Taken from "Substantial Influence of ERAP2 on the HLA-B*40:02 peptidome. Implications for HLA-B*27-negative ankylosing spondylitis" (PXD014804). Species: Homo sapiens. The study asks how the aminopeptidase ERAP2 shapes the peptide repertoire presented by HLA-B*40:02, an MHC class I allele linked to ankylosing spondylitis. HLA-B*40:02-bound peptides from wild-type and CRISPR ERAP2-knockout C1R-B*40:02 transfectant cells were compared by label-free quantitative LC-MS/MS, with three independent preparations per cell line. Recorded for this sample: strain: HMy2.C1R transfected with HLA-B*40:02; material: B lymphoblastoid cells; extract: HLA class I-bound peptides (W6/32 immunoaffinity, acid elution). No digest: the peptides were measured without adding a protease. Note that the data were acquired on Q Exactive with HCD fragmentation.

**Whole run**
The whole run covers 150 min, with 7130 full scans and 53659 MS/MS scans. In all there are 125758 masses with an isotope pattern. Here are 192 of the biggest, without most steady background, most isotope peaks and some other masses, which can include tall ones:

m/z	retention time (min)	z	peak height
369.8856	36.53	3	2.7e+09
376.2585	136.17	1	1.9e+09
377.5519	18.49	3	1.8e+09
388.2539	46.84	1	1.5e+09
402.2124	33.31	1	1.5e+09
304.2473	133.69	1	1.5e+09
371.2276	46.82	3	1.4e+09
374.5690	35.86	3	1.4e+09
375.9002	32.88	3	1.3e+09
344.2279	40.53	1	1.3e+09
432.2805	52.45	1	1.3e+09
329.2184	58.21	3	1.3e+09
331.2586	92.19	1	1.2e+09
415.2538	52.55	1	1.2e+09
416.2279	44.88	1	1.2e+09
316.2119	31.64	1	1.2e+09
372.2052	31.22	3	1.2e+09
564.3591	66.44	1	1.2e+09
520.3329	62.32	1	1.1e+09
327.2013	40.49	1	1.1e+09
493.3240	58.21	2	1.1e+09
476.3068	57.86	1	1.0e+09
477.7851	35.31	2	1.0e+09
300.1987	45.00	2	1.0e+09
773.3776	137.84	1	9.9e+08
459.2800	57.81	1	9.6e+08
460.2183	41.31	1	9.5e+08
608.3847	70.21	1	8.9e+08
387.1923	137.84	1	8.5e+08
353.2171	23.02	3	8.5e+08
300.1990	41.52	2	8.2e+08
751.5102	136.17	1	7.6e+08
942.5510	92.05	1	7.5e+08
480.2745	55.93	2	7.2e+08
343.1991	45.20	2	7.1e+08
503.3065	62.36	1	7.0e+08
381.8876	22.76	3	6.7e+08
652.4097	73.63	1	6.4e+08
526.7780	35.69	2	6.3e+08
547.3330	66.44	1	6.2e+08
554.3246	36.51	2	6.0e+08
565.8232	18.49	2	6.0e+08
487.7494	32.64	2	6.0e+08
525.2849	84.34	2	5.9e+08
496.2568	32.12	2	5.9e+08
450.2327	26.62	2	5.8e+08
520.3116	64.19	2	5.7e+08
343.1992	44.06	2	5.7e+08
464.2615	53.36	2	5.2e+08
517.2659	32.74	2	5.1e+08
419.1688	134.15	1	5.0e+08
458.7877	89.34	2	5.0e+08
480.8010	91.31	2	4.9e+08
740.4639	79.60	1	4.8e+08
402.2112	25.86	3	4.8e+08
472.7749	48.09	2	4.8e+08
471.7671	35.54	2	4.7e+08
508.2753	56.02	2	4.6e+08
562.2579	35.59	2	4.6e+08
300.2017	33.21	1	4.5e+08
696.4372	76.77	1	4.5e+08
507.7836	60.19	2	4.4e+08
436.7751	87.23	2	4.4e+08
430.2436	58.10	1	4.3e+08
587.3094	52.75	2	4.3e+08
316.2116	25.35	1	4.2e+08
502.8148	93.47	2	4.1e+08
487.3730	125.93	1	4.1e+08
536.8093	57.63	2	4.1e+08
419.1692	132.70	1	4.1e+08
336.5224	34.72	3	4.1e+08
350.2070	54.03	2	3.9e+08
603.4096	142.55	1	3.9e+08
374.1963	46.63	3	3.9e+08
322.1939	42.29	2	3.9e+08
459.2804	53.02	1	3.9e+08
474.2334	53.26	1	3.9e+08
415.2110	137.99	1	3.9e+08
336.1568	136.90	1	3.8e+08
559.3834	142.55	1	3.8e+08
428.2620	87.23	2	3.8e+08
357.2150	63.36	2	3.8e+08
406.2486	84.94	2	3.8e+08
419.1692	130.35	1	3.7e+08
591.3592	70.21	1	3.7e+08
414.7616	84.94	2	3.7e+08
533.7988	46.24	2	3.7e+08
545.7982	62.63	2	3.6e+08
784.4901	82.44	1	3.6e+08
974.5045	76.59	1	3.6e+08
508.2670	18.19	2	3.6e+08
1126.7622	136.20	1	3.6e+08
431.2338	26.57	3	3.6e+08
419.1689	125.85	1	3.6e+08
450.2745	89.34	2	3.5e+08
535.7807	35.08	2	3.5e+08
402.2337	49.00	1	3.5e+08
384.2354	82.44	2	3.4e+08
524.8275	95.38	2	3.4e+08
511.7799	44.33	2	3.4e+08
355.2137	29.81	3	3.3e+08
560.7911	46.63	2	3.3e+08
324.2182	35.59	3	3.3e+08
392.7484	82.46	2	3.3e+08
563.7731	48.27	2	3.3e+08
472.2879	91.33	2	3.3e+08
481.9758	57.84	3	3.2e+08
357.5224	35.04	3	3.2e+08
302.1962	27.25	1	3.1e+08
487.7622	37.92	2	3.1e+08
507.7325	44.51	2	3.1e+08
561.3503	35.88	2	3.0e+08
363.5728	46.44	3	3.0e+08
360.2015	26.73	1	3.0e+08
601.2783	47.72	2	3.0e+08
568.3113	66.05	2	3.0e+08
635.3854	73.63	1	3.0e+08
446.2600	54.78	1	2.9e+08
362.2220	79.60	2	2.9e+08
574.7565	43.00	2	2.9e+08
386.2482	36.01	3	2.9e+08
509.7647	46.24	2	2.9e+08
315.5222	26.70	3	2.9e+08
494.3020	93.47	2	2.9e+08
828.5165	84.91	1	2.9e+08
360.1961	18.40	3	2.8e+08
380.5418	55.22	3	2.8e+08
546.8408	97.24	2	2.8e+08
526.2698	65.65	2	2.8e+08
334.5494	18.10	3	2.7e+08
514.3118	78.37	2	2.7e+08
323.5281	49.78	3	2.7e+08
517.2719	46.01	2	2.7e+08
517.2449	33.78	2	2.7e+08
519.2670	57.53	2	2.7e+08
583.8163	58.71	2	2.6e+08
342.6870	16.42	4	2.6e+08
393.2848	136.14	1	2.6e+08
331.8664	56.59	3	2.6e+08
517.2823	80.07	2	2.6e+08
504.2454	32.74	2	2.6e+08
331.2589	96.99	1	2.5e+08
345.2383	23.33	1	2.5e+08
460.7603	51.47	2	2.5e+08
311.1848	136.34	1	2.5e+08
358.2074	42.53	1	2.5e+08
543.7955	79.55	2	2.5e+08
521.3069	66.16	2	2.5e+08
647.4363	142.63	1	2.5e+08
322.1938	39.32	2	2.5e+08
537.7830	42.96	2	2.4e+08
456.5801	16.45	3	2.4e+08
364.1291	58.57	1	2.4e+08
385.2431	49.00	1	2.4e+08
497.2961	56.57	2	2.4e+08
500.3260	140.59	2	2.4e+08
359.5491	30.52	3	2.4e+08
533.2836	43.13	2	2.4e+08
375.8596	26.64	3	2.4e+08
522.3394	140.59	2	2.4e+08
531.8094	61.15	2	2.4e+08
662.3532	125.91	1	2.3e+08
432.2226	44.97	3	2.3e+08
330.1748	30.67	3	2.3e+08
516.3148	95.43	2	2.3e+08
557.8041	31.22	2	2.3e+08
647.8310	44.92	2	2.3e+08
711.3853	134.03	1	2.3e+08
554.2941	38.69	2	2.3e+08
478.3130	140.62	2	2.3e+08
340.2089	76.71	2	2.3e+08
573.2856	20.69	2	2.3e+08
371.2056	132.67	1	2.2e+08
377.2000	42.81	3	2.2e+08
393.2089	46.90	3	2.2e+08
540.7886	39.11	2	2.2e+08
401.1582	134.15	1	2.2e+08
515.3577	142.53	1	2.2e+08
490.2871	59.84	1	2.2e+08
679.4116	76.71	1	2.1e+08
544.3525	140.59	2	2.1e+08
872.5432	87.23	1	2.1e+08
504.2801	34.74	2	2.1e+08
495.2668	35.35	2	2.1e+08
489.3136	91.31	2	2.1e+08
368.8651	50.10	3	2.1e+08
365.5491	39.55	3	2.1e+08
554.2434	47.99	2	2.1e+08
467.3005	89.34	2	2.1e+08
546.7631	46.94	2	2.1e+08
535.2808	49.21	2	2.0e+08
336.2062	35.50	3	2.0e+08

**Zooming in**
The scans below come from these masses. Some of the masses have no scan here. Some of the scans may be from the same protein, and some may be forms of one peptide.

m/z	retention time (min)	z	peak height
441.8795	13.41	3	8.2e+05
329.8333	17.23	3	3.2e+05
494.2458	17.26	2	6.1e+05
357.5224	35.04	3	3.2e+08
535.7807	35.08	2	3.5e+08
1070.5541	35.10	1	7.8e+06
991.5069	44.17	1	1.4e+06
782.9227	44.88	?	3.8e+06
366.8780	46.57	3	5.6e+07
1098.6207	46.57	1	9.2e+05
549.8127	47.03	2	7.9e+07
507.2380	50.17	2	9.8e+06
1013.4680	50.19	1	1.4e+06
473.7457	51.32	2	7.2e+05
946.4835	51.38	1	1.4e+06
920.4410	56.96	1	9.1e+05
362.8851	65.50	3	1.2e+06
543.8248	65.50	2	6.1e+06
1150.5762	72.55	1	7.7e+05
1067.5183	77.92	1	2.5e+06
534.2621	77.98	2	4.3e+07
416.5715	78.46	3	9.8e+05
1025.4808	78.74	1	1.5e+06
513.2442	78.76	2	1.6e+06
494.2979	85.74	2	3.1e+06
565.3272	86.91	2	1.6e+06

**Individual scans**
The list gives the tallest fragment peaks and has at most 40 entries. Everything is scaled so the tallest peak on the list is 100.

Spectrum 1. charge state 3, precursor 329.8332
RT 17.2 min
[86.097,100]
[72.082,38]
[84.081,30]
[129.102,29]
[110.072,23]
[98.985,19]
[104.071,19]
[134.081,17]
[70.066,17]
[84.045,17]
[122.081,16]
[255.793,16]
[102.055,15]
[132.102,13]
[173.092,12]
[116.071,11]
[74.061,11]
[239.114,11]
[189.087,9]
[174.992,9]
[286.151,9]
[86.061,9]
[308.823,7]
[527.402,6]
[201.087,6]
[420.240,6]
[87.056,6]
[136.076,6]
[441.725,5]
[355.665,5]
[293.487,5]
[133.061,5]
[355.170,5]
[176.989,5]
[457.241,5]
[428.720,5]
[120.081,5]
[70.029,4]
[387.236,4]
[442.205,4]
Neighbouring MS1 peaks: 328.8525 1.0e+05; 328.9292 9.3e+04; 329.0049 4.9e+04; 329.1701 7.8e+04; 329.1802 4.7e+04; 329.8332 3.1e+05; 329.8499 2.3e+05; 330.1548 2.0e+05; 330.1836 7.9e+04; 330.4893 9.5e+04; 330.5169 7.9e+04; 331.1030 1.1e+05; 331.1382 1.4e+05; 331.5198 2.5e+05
Assigned peaks: imm L/I (86.10); imm H (110.07); imm E-H2O (84.05); imm E (102.06); y1 (132.10); imm T (74.06); b2 (286.15); b3-H2O (355.17); y4 (457.24); b4-H2O (442.21)
Hits:
- RESSATHSL - 0.90

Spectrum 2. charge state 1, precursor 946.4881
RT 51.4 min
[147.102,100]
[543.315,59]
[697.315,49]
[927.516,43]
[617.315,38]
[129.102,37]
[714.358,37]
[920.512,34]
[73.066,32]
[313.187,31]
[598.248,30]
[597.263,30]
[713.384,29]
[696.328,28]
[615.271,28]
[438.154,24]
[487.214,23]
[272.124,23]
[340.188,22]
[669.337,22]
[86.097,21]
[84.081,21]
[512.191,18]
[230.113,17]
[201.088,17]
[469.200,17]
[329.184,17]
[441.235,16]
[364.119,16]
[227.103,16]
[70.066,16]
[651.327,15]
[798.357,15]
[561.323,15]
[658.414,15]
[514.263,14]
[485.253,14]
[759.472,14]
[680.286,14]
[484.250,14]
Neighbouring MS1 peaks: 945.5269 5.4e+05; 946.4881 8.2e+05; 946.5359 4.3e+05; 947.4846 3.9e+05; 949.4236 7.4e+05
Assigned peaks: y5-H2O (543.32); b7-NH3 (697.32); b6-NH3 (598.25); b6-H2O (597.26); b7-H2O (696.33); b6 (615.27); b5 (487.21); b3 (272.12); imm L/I (86.10); b2 (201.09); b5-H2O (469.20); int TQV (329.18); b8-NH3 (798.36); y5 (561.32)
Hits:
- AEANTQVTL - 0.95

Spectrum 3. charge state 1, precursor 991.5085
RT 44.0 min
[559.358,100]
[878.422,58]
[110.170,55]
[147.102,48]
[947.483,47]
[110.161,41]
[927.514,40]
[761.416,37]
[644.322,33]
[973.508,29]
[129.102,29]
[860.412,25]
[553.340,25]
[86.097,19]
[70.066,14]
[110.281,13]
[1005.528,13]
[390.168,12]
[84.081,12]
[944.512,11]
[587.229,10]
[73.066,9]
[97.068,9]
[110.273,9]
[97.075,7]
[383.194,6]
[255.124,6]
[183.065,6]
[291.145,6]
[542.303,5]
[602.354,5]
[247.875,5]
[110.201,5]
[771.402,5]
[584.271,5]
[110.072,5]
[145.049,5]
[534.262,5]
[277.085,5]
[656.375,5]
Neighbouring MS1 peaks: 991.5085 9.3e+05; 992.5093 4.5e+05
Assigned peaks: y5 (559.36); y7 (761.42); prec-H2O (973.51); b8 (860.41); imm L/I (86.10); b6-H2O (587.23); y6-H2O (656.38)
Hits:
- TESDTAVRL - 0.90

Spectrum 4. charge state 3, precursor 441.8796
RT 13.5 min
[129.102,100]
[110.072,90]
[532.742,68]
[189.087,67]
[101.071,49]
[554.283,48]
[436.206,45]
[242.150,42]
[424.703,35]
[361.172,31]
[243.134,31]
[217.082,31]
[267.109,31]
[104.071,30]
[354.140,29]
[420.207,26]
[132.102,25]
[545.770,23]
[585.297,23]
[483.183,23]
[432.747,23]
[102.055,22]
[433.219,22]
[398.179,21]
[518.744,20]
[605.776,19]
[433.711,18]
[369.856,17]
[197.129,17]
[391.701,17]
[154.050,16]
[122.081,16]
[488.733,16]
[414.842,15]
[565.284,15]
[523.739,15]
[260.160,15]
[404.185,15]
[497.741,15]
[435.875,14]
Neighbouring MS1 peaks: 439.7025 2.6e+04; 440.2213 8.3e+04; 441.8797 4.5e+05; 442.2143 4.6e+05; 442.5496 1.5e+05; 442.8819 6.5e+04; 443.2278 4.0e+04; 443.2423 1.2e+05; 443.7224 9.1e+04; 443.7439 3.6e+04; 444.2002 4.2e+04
Assigned peaks: imm H (110.07); b9^2 (532.74); a2 (189.09); imm Q (101.07); y9^2 (554.28); prec-NH3^3 (436.21); y2-H2O (242.15); y2-NH3 (243.13); b2 (217.08); int EH (267.11); b3 (354.14); y1 (132.10); y9-NH3^2 (545.77); y5 (585.30); b4 (483.18); imm E (102.06); y9^3 (369.86); b9-H2O^2 (523.74); y2 (260.16); prec-H2O^3 (435.88)
Hits:
- SEHEQKTSHQL - 0.99

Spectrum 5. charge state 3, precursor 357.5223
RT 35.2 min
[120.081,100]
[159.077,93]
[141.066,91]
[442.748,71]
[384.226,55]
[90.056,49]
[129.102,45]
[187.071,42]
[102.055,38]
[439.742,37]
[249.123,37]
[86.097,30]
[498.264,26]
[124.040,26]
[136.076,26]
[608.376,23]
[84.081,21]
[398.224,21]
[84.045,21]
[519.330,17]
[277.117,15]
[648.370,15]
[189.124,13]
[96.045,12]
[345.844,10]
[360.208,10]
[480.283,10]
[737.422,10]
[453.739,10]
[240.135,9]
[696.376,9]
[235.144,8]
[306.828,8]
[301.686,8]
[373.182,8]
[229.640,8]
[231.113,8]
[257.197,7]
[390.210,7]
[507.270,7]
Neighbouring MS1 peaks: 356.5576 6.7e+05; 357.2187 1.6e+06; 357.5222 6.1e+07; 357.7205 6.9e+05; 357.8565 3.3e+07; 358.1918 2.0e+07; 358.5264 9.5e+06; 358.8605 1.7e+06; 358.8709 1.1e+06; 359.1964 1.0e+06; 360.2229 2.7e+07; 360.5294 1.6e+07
Assigned peaks: imm F (120.08); a2 (159.08); y7^2 (442.75); y1 (90.06); b2 (187.07); imm E (102.06); int EF-CO (249.12); y8-H2O^2 (498.26); imm Y (136.08); y5 (608.38); imm K-NH3 (84.08); imm E-H2O (84.05); int KKYV (519.33); int EF (277.12); y2 (189.12); y6-H2O^2 (360.21); y4 (480.28); y6 (737.42); int KK (257.20); y8^2 (507.27)
Hits:
- GEFEKKYVA - 0.99

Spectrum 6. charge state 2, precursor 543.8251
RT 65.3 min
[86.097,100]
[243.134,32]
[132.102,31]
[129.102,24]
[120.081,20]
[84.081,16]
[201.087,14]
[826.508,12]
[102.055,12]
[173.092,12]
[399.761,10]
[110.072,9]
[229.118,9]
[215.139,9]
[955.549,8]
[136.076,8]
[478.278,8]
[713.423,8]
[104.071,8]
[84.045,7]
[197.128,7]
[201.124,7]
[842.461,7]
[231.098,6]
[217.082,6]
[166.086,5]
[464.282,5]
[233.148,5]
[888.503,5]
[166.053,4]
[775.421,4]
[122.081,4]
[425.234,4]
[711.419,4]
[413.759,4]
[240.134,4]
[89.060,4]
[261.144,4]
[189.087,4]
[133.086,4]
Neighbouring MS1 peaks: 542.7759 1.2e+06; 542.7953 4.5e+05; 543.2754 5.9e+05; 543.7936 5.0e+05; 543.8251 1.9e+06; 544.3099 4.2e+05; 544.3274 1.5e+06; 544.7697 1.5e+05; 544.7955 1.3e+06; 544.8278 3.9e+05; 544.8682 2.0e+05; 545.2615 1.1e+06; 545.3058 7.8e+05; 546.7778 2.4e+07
Assigned peaks: imm L/I (86.10); y2-H2O (243.13); y1 (132.10); imm K-NH3 (84.08); b7 (826.51); imm E (102.06); int ID (229.12); b8 (955.55); b8^2 (478.28); b6 (713.42); imm E-H2O (84.05); int ID-CO (201.12); b7^2 (413.76); b2-H2O (240.13); y2 (261.14)
Hits:
- KEKVIDIEI - 0.85

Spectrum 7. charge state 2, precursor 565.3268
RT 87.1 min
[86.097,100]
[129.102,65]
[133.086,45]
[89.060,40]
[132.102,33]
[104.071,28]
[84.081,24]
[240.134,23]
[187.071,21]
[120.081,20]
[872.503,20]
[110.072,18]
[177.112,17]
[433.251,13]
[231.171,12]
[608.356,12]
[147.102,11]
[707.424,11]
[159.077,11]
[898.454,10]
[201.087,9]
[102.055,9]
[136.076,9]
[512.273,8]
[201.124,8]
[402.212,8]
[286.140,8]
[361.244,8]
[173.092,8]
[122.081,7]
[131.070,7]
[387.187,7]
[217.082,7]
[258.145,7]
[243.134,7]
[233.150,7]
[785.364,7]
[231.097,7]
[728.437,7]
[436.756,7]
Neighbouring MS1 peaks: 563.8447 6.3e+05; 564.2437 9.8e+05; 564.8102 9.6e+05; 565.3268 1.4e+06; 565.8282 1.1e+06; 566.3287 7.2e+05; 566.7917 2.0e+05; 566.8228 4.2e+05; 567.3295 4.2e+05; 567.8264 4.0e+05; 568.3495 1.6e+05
Assigned peaks: imm L/I (86.10); imm K-NH3 (84.08); b2-H2O (240.13); imm F (120.08); y7 (872.50); imm H (110.07); b7^2 (433.25); int PLLFH (608.36); int PLLFHV (707.42); imm E (102.06); y3 (402.21); b2 (258.15); b6 (728.44); y7^2 (436.76)
Hits:
- KEPLLFHVF - 0.90

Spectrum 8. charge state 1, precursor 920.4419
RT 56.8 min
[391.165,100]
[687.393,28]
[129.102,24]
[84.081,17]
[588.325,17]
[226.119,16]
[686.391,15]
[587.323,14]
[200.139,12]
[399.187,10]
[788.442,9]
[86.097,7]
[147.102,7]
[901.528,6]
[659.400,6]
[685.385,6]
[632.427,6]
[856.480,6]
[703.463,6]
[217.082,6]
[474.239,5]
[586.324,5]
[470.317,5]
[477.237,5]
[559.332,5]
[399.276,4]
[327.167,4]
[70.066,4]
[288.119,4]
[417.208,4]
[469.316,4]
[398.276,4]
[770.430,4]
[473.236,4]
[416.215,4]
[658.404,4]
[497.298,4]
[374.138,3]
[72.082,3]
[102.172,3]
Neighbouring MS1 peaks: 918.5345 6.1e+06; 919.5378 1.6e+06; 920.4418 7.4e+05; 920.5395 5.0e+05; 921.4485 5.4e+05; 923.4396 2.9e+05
Assigned peaks: y3 (391.17); b4-H2O (399.19); imm L/I (86.10); b2 (217.08); y3-CH4SO (327.17); imm P (70.07)
Hits:
- TDLSIPQM[Oxidation] - 0.90

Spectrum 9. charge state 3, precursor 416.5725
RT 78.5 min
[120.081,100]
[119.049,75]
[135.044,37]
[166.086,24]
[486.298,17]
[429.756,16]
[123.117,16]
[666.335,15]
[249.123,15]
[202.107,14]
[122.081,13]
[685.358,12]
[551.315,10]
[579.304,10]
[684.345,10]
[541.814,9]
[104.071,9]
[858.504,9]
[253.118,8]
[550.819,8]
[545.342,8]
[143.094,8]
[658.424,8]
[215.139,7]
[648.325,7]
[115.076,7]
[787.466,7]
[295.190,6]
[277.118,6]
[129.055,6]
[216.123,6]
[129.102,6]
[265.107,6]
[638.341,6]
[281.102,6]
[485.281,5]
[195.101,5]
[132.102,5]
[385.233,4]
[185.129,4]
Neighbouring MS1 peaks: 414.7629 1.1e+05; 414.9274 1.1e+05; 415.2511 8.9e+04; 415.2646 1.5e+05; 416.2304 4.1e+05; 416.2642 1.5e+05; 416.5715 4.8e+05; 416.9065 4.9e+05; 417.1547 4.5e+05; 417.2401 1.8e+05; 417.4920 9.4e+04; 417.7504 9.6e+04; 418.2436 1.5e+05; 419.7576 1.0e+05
Assigned peaks: imm F (120.08); y8^2 (486.30); y7^2 (429.76); a2 (249.12); b6-H2O (685.36); y9-H2O^2 (541.81); y7 (858.50); y9^2 (550.82); y4 (545.34); y5 (658.42); y6 (787.47); b2 (277.12); y1 (132.10); y6-H2O^2 (385.23); int IA (185.13)
Hits:
- FEIAELKERL - 0.99

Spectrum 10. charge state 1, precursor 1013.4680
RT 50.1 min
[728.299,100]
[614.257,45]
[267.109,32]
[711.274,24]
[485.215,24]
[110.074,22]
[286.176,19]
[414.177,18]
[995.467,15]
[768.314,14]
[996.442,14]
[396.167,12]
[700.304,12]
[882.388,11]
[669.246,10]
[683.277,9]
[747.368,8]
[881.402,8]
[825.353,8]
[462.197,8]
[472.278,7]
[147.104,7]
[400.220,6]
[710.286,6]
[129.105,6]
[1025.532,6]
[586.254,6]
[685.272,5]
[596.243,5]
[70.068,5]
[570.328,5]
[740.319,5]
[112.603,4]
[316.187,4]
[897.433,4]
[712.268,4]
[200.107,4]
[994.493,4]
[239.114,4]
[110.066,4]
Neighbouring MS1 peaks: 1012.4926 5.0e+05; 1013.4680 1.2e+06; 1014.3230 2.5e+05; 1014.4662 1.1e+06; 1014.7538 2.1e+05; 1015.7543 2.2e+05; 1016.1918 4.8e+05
Assigned peaks: b6 (728.30); b5 (614.26); b2 (267.11); b6-NH3 (711.27); b4 (485.22); y3 (286.18); b3 (414.18); prec-H2O (995.47); prec-NH3 (996.44); a6 (700.30); y7 (747.37); b7 (825.35); int FAEN (462.20); y4 (400.22); b6-H2O (710.29); b5-H2O (596.24); a2 (239.11)
Hits:
- HEFAENPGL - 0.99

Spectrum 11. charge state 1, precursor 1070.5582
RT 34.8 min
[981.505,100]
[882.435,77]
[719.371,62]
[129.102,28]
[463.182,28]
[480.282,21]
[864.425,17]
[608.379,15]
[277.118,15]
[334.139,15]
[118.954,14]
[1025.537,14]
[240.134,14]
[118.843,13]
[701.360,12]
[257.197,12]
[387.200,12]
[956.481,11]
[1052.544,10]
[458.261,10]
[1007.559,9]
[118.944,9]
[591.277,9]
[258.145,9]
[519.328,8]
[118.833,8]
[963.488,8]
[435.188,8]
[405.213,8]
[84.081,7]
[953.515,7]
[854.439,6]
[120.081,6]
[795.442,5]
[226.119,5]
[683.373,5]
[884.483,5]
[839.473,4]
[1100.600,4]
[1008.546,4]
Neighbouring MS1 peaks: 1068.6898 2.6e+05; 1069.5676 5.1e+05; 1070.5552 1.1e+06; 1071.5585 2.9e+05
Assigned peaks: b8 (981.51); b7 (882.44); b6 (719.37); b4 (463.18); y4 (480.28); b7-H2O (864.43); y5 (608.38); int EF (277.12); b3 (334.14); int EK-H2O (240.13); b6-H2O (701.36); int KK (257.20); int FEK-H2O (387.20); prec-H2O (1052.54); b5 (591.28); int EK (258.15); int KKYV (519.33); b8-H2O (963.49); a4 (435.19); int FEK (405.21); imm K-NH3 (84.08); a8 (953.52); a7 (854.44); imm F (120.08); y7 (884.48)
Hits:
- GEFEKKYVA - 0.90

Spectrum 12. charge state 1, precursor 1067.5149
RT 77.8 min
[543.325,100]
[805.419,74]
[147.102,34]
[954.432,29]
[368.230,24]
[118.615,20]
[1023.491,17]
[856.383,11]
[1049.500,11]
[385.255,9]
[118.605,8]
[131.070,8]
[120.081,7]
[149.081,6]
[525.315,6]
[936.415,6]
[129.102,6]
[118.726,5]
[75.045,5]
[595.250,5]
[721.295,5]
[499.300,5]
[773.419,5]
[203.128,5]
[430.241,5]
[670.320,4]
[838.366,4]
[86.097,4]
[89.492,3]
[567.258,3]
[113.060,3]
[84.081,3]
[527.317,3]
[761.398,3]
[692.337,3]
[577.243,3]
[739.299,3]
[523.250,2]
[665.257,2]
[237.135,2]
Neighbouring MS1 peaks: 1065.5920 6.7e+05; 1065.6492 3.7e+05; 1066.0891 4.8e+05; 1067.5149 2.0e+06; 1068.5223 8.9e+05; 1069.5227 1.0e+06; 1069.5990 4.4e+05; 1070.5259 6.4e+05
Assigned peaks: y5 (543.33); y7 (805.42); prec-H2O (1049.50); y3 (385.26); imm F (120.08); y5-H2O (525.32); b8 (936.42); imm L/I (86.10); b6-H2O (665.26)
Hits:
- FDFDGTPRL - 0.98

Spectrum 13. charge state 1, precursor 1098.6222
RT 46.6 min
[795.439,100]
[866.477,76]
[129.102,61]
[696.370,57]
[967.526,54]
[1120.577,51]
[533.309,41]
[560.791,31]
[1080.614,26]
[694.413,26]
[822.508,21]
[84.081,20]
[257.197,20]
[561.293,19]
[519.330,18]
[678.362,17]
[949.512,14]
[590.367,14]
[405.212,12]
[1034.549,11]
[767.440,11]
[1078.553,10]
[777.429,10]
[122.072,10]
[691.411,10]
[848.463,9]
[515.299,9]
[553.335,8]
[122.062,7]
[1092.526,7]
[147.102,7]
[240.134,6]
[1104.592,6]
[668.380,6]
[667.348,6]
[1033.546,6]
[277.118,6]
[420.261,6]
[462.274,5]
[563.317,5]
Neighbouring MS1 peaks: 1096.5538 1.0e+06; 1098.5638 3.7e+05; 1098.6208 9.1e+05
Assigned peaks: b6 (795.44); b7 (866.48); b5 (696.37); b8 (967.53); b4 (533.31); prec-H2O (1080.61); y6 (694.41); y7 (822.51); imm K-NH3 (84.08); int KK (257.20); int KKYV (519.33); b5-H2O (678.36); b8-H2O (949.51); b3 (405.21); a6 (767.44); b6-H2O (777.43); b7-H2O (848.46); b4-H2O (515.30); a5 (668.38); b2 (277.12); int KKY (420.26); int KYVA (462.27)
Hits:
- FEKKYVATL - 0.99

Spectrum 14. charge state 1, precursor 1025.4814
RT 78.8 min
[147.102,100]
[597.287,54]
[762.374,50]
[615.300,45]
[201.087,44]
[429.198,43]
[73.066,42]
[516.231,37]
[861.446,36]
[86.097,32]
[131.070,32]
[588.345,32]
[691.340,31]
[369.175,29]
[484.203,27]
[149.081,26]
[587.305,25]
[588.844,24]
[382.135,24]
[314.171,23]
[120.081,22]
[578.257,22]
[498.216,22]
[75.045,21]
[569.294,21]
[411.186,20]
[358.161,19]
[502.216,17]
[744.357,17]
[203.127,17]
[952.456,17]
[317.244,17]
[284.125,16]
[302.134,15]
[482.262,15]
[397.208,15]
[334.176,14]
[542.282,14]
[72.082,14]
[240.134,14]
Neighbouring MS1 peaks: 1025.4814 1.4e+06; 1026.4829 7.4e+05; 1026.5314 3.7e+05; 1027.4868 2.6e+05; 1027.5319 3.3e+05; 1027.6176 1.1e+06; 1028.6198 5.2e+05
Assigned peaks: y6 (597.29); b7 (762.37); b6 (615.30); b2 (201.09); b4 (429.20); b5 (516.23); imm L/I (86.10); a6 (587.31); b3 (314.17); imm F (120.08); b5-H2O (498.22); y4 (411.19); int ELD (358.16); b7-H2O (744.36); int DSV-H2O (284.13); int DSV (302.13); int SVF (334.18); imm V (72.08)
Hits:
- AELDSVFSSA - 0.99

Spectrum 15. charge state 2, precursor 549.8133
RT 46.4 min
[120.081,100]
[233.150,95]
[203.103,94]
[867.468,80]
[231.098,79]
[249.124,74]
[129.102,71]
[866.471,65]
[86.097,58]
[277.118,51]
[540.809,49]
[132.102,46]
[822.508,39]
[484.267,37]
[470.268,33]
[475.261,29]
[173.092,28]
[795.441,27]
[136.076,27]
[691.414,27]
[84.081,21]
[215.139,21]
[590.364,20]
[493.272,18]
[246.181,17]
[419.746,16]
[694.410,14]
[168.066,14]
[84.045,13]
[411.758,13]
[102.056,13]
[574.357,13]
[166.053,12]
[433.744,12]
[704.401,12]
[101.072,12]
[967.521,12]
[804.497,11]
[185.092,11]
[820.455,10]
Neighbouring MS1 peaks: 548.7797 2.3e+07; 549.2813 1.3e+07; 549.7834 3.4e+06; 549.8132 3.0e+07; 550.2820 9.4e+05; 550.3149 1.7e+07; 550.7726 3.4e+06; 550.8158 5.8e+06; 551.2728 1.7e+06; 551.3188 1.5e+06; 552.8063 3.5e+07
Same neutral mass as scan 13, at another charge and at about the same time. The peaks in common include scan 13's b2, b6, b7, b8, y6 and y7.
Assigned peaks: imm F (120.08); y2 (233.15); a2 (249.12); b7 (866.47); imm L/I (86.10); b2 (277.12); prec-H2O^2 (540.81); y1 (132.10); y7 (822.51); b8^2 (484.27); b8-H2O^2 (475.26); int AT (173.09); b6 (795.44); imm Y (136.08); imm K-NH3 (84.08); y2-H2O (215.14); y6 (694.41); imm E-H2O (84.05); y7^2 (411.76); imm E (102.06); b7^2 (433.74); b8 (967.52); y7-H2O (804.50)
Hits:
- FEKKYVATL - 0.99

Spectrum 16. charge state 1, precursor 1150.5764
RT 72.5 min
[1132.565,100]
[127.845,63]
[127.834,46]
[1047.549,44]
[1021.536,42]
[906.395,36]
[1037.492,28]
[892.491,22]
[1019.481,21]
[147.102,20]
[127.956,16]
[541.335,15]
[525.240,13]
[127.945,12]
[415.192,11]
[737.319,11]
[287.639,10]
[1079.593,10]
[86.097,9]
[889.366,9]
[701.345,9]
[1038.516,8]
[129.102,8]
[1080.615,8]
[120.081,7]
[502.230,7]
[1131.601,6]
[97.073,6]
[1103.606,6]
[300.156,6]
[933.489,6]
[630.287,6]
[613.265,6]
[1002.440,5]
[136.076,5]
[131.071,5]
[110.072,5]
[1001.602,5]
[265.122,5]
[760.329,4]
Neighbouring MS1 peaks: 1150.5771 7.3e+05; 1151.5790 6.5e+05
Assigned peaks: prec-H2O (1132.57); y8 (1021.54); b7 (906.40); y7 (892.49); b8 (1019.48); b3 (415.19); imm L/I (86.10); b7-NH3 (889.37); imm F (120.08); b4 (502.23); b5 (630.29); b5-NH3 (613.27); b6-NH3 (760.33)
Hits:
- EERSQFEIL - 0.99

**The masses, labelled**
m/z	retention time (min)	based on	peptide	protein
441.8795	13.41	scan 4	SEHEQKTSHQL	ICE1
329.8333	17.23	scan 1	RESSATHSL	ICE1
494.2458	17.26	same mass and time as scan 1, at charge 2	RESSATHSL	ICE1
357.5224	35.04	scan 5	GEFEKKYVA	RAN
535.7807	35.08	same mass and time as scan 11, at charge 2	GEFEKKYVA	RAN
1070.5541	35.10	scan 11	GEFEKKYVA	RAN
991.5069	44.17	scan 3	TESDTAVRL	ROCK1
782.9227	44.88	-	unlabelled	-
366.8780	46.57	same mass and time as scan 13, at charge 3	FEKKYVATL	RAN
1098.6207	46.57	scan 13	FEKKYVATL	RAN
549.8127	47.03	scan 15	FEKKYVATL	RAN
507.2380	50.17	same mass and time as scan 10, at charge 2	HEFAENPGL	LPIN2
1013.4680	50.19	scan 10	HEFAENPGL	LPIN2
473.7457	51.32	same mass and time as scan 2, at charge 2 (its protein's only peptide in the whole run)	AEANTQVTL	OTUD3 (rests on one peptide)
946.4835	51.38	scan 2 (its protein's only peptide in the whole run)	AEANTQVTL	OTUD3 (rests on one peptide)
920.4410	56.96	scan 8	TDLSIPQM[Oxidation]	CDK12
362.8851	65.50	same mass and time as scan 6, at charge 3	KEKVIDIEI	LPIN2
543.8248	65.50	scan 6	KEKVIDIEI	LPIN2
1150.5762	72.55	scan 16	EERSQFEIL	DDX27
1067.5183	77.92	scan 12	FDFDGTPRL	PSMA7
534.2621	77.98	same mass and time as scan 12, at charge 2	FDFDGTPRL	PSMA7
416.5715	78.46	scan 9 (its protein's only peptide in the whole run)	FEIAELKERL	YEATS4 (rests on one peptide)
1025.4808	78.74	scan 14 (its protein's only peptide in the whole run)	AELDSVFSSA	AGFG1 (rests on one peptide)
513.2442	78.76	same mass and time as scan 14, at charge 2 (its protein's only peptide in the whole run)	AELDSVFSSA	AGFG1 (rests on one peptide)
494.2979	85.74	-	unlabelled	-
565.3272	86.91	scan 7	KEPLLFHVF	TMEM53

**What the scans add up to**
- Scans 1 and 4: 2 peptides of Little elongation complex subunit 1 (ICE1, Q9Y2F5). These scans cover residues 450-458 and 809-819 of its 2266 residues.
- Scans 5, 11, 13 and 15: 2 peptides of GTP-binding nuclear protein Ran (RAN, P62826). These scans cover residues 33-43 of its 216 residues.
- Scans 6 and 10: 2 peptides of Phosphatidate phosphatase LPIN2 (LPIN2, Q92539). These scans cover residues 61-69 and 496-504 of its 896 residues.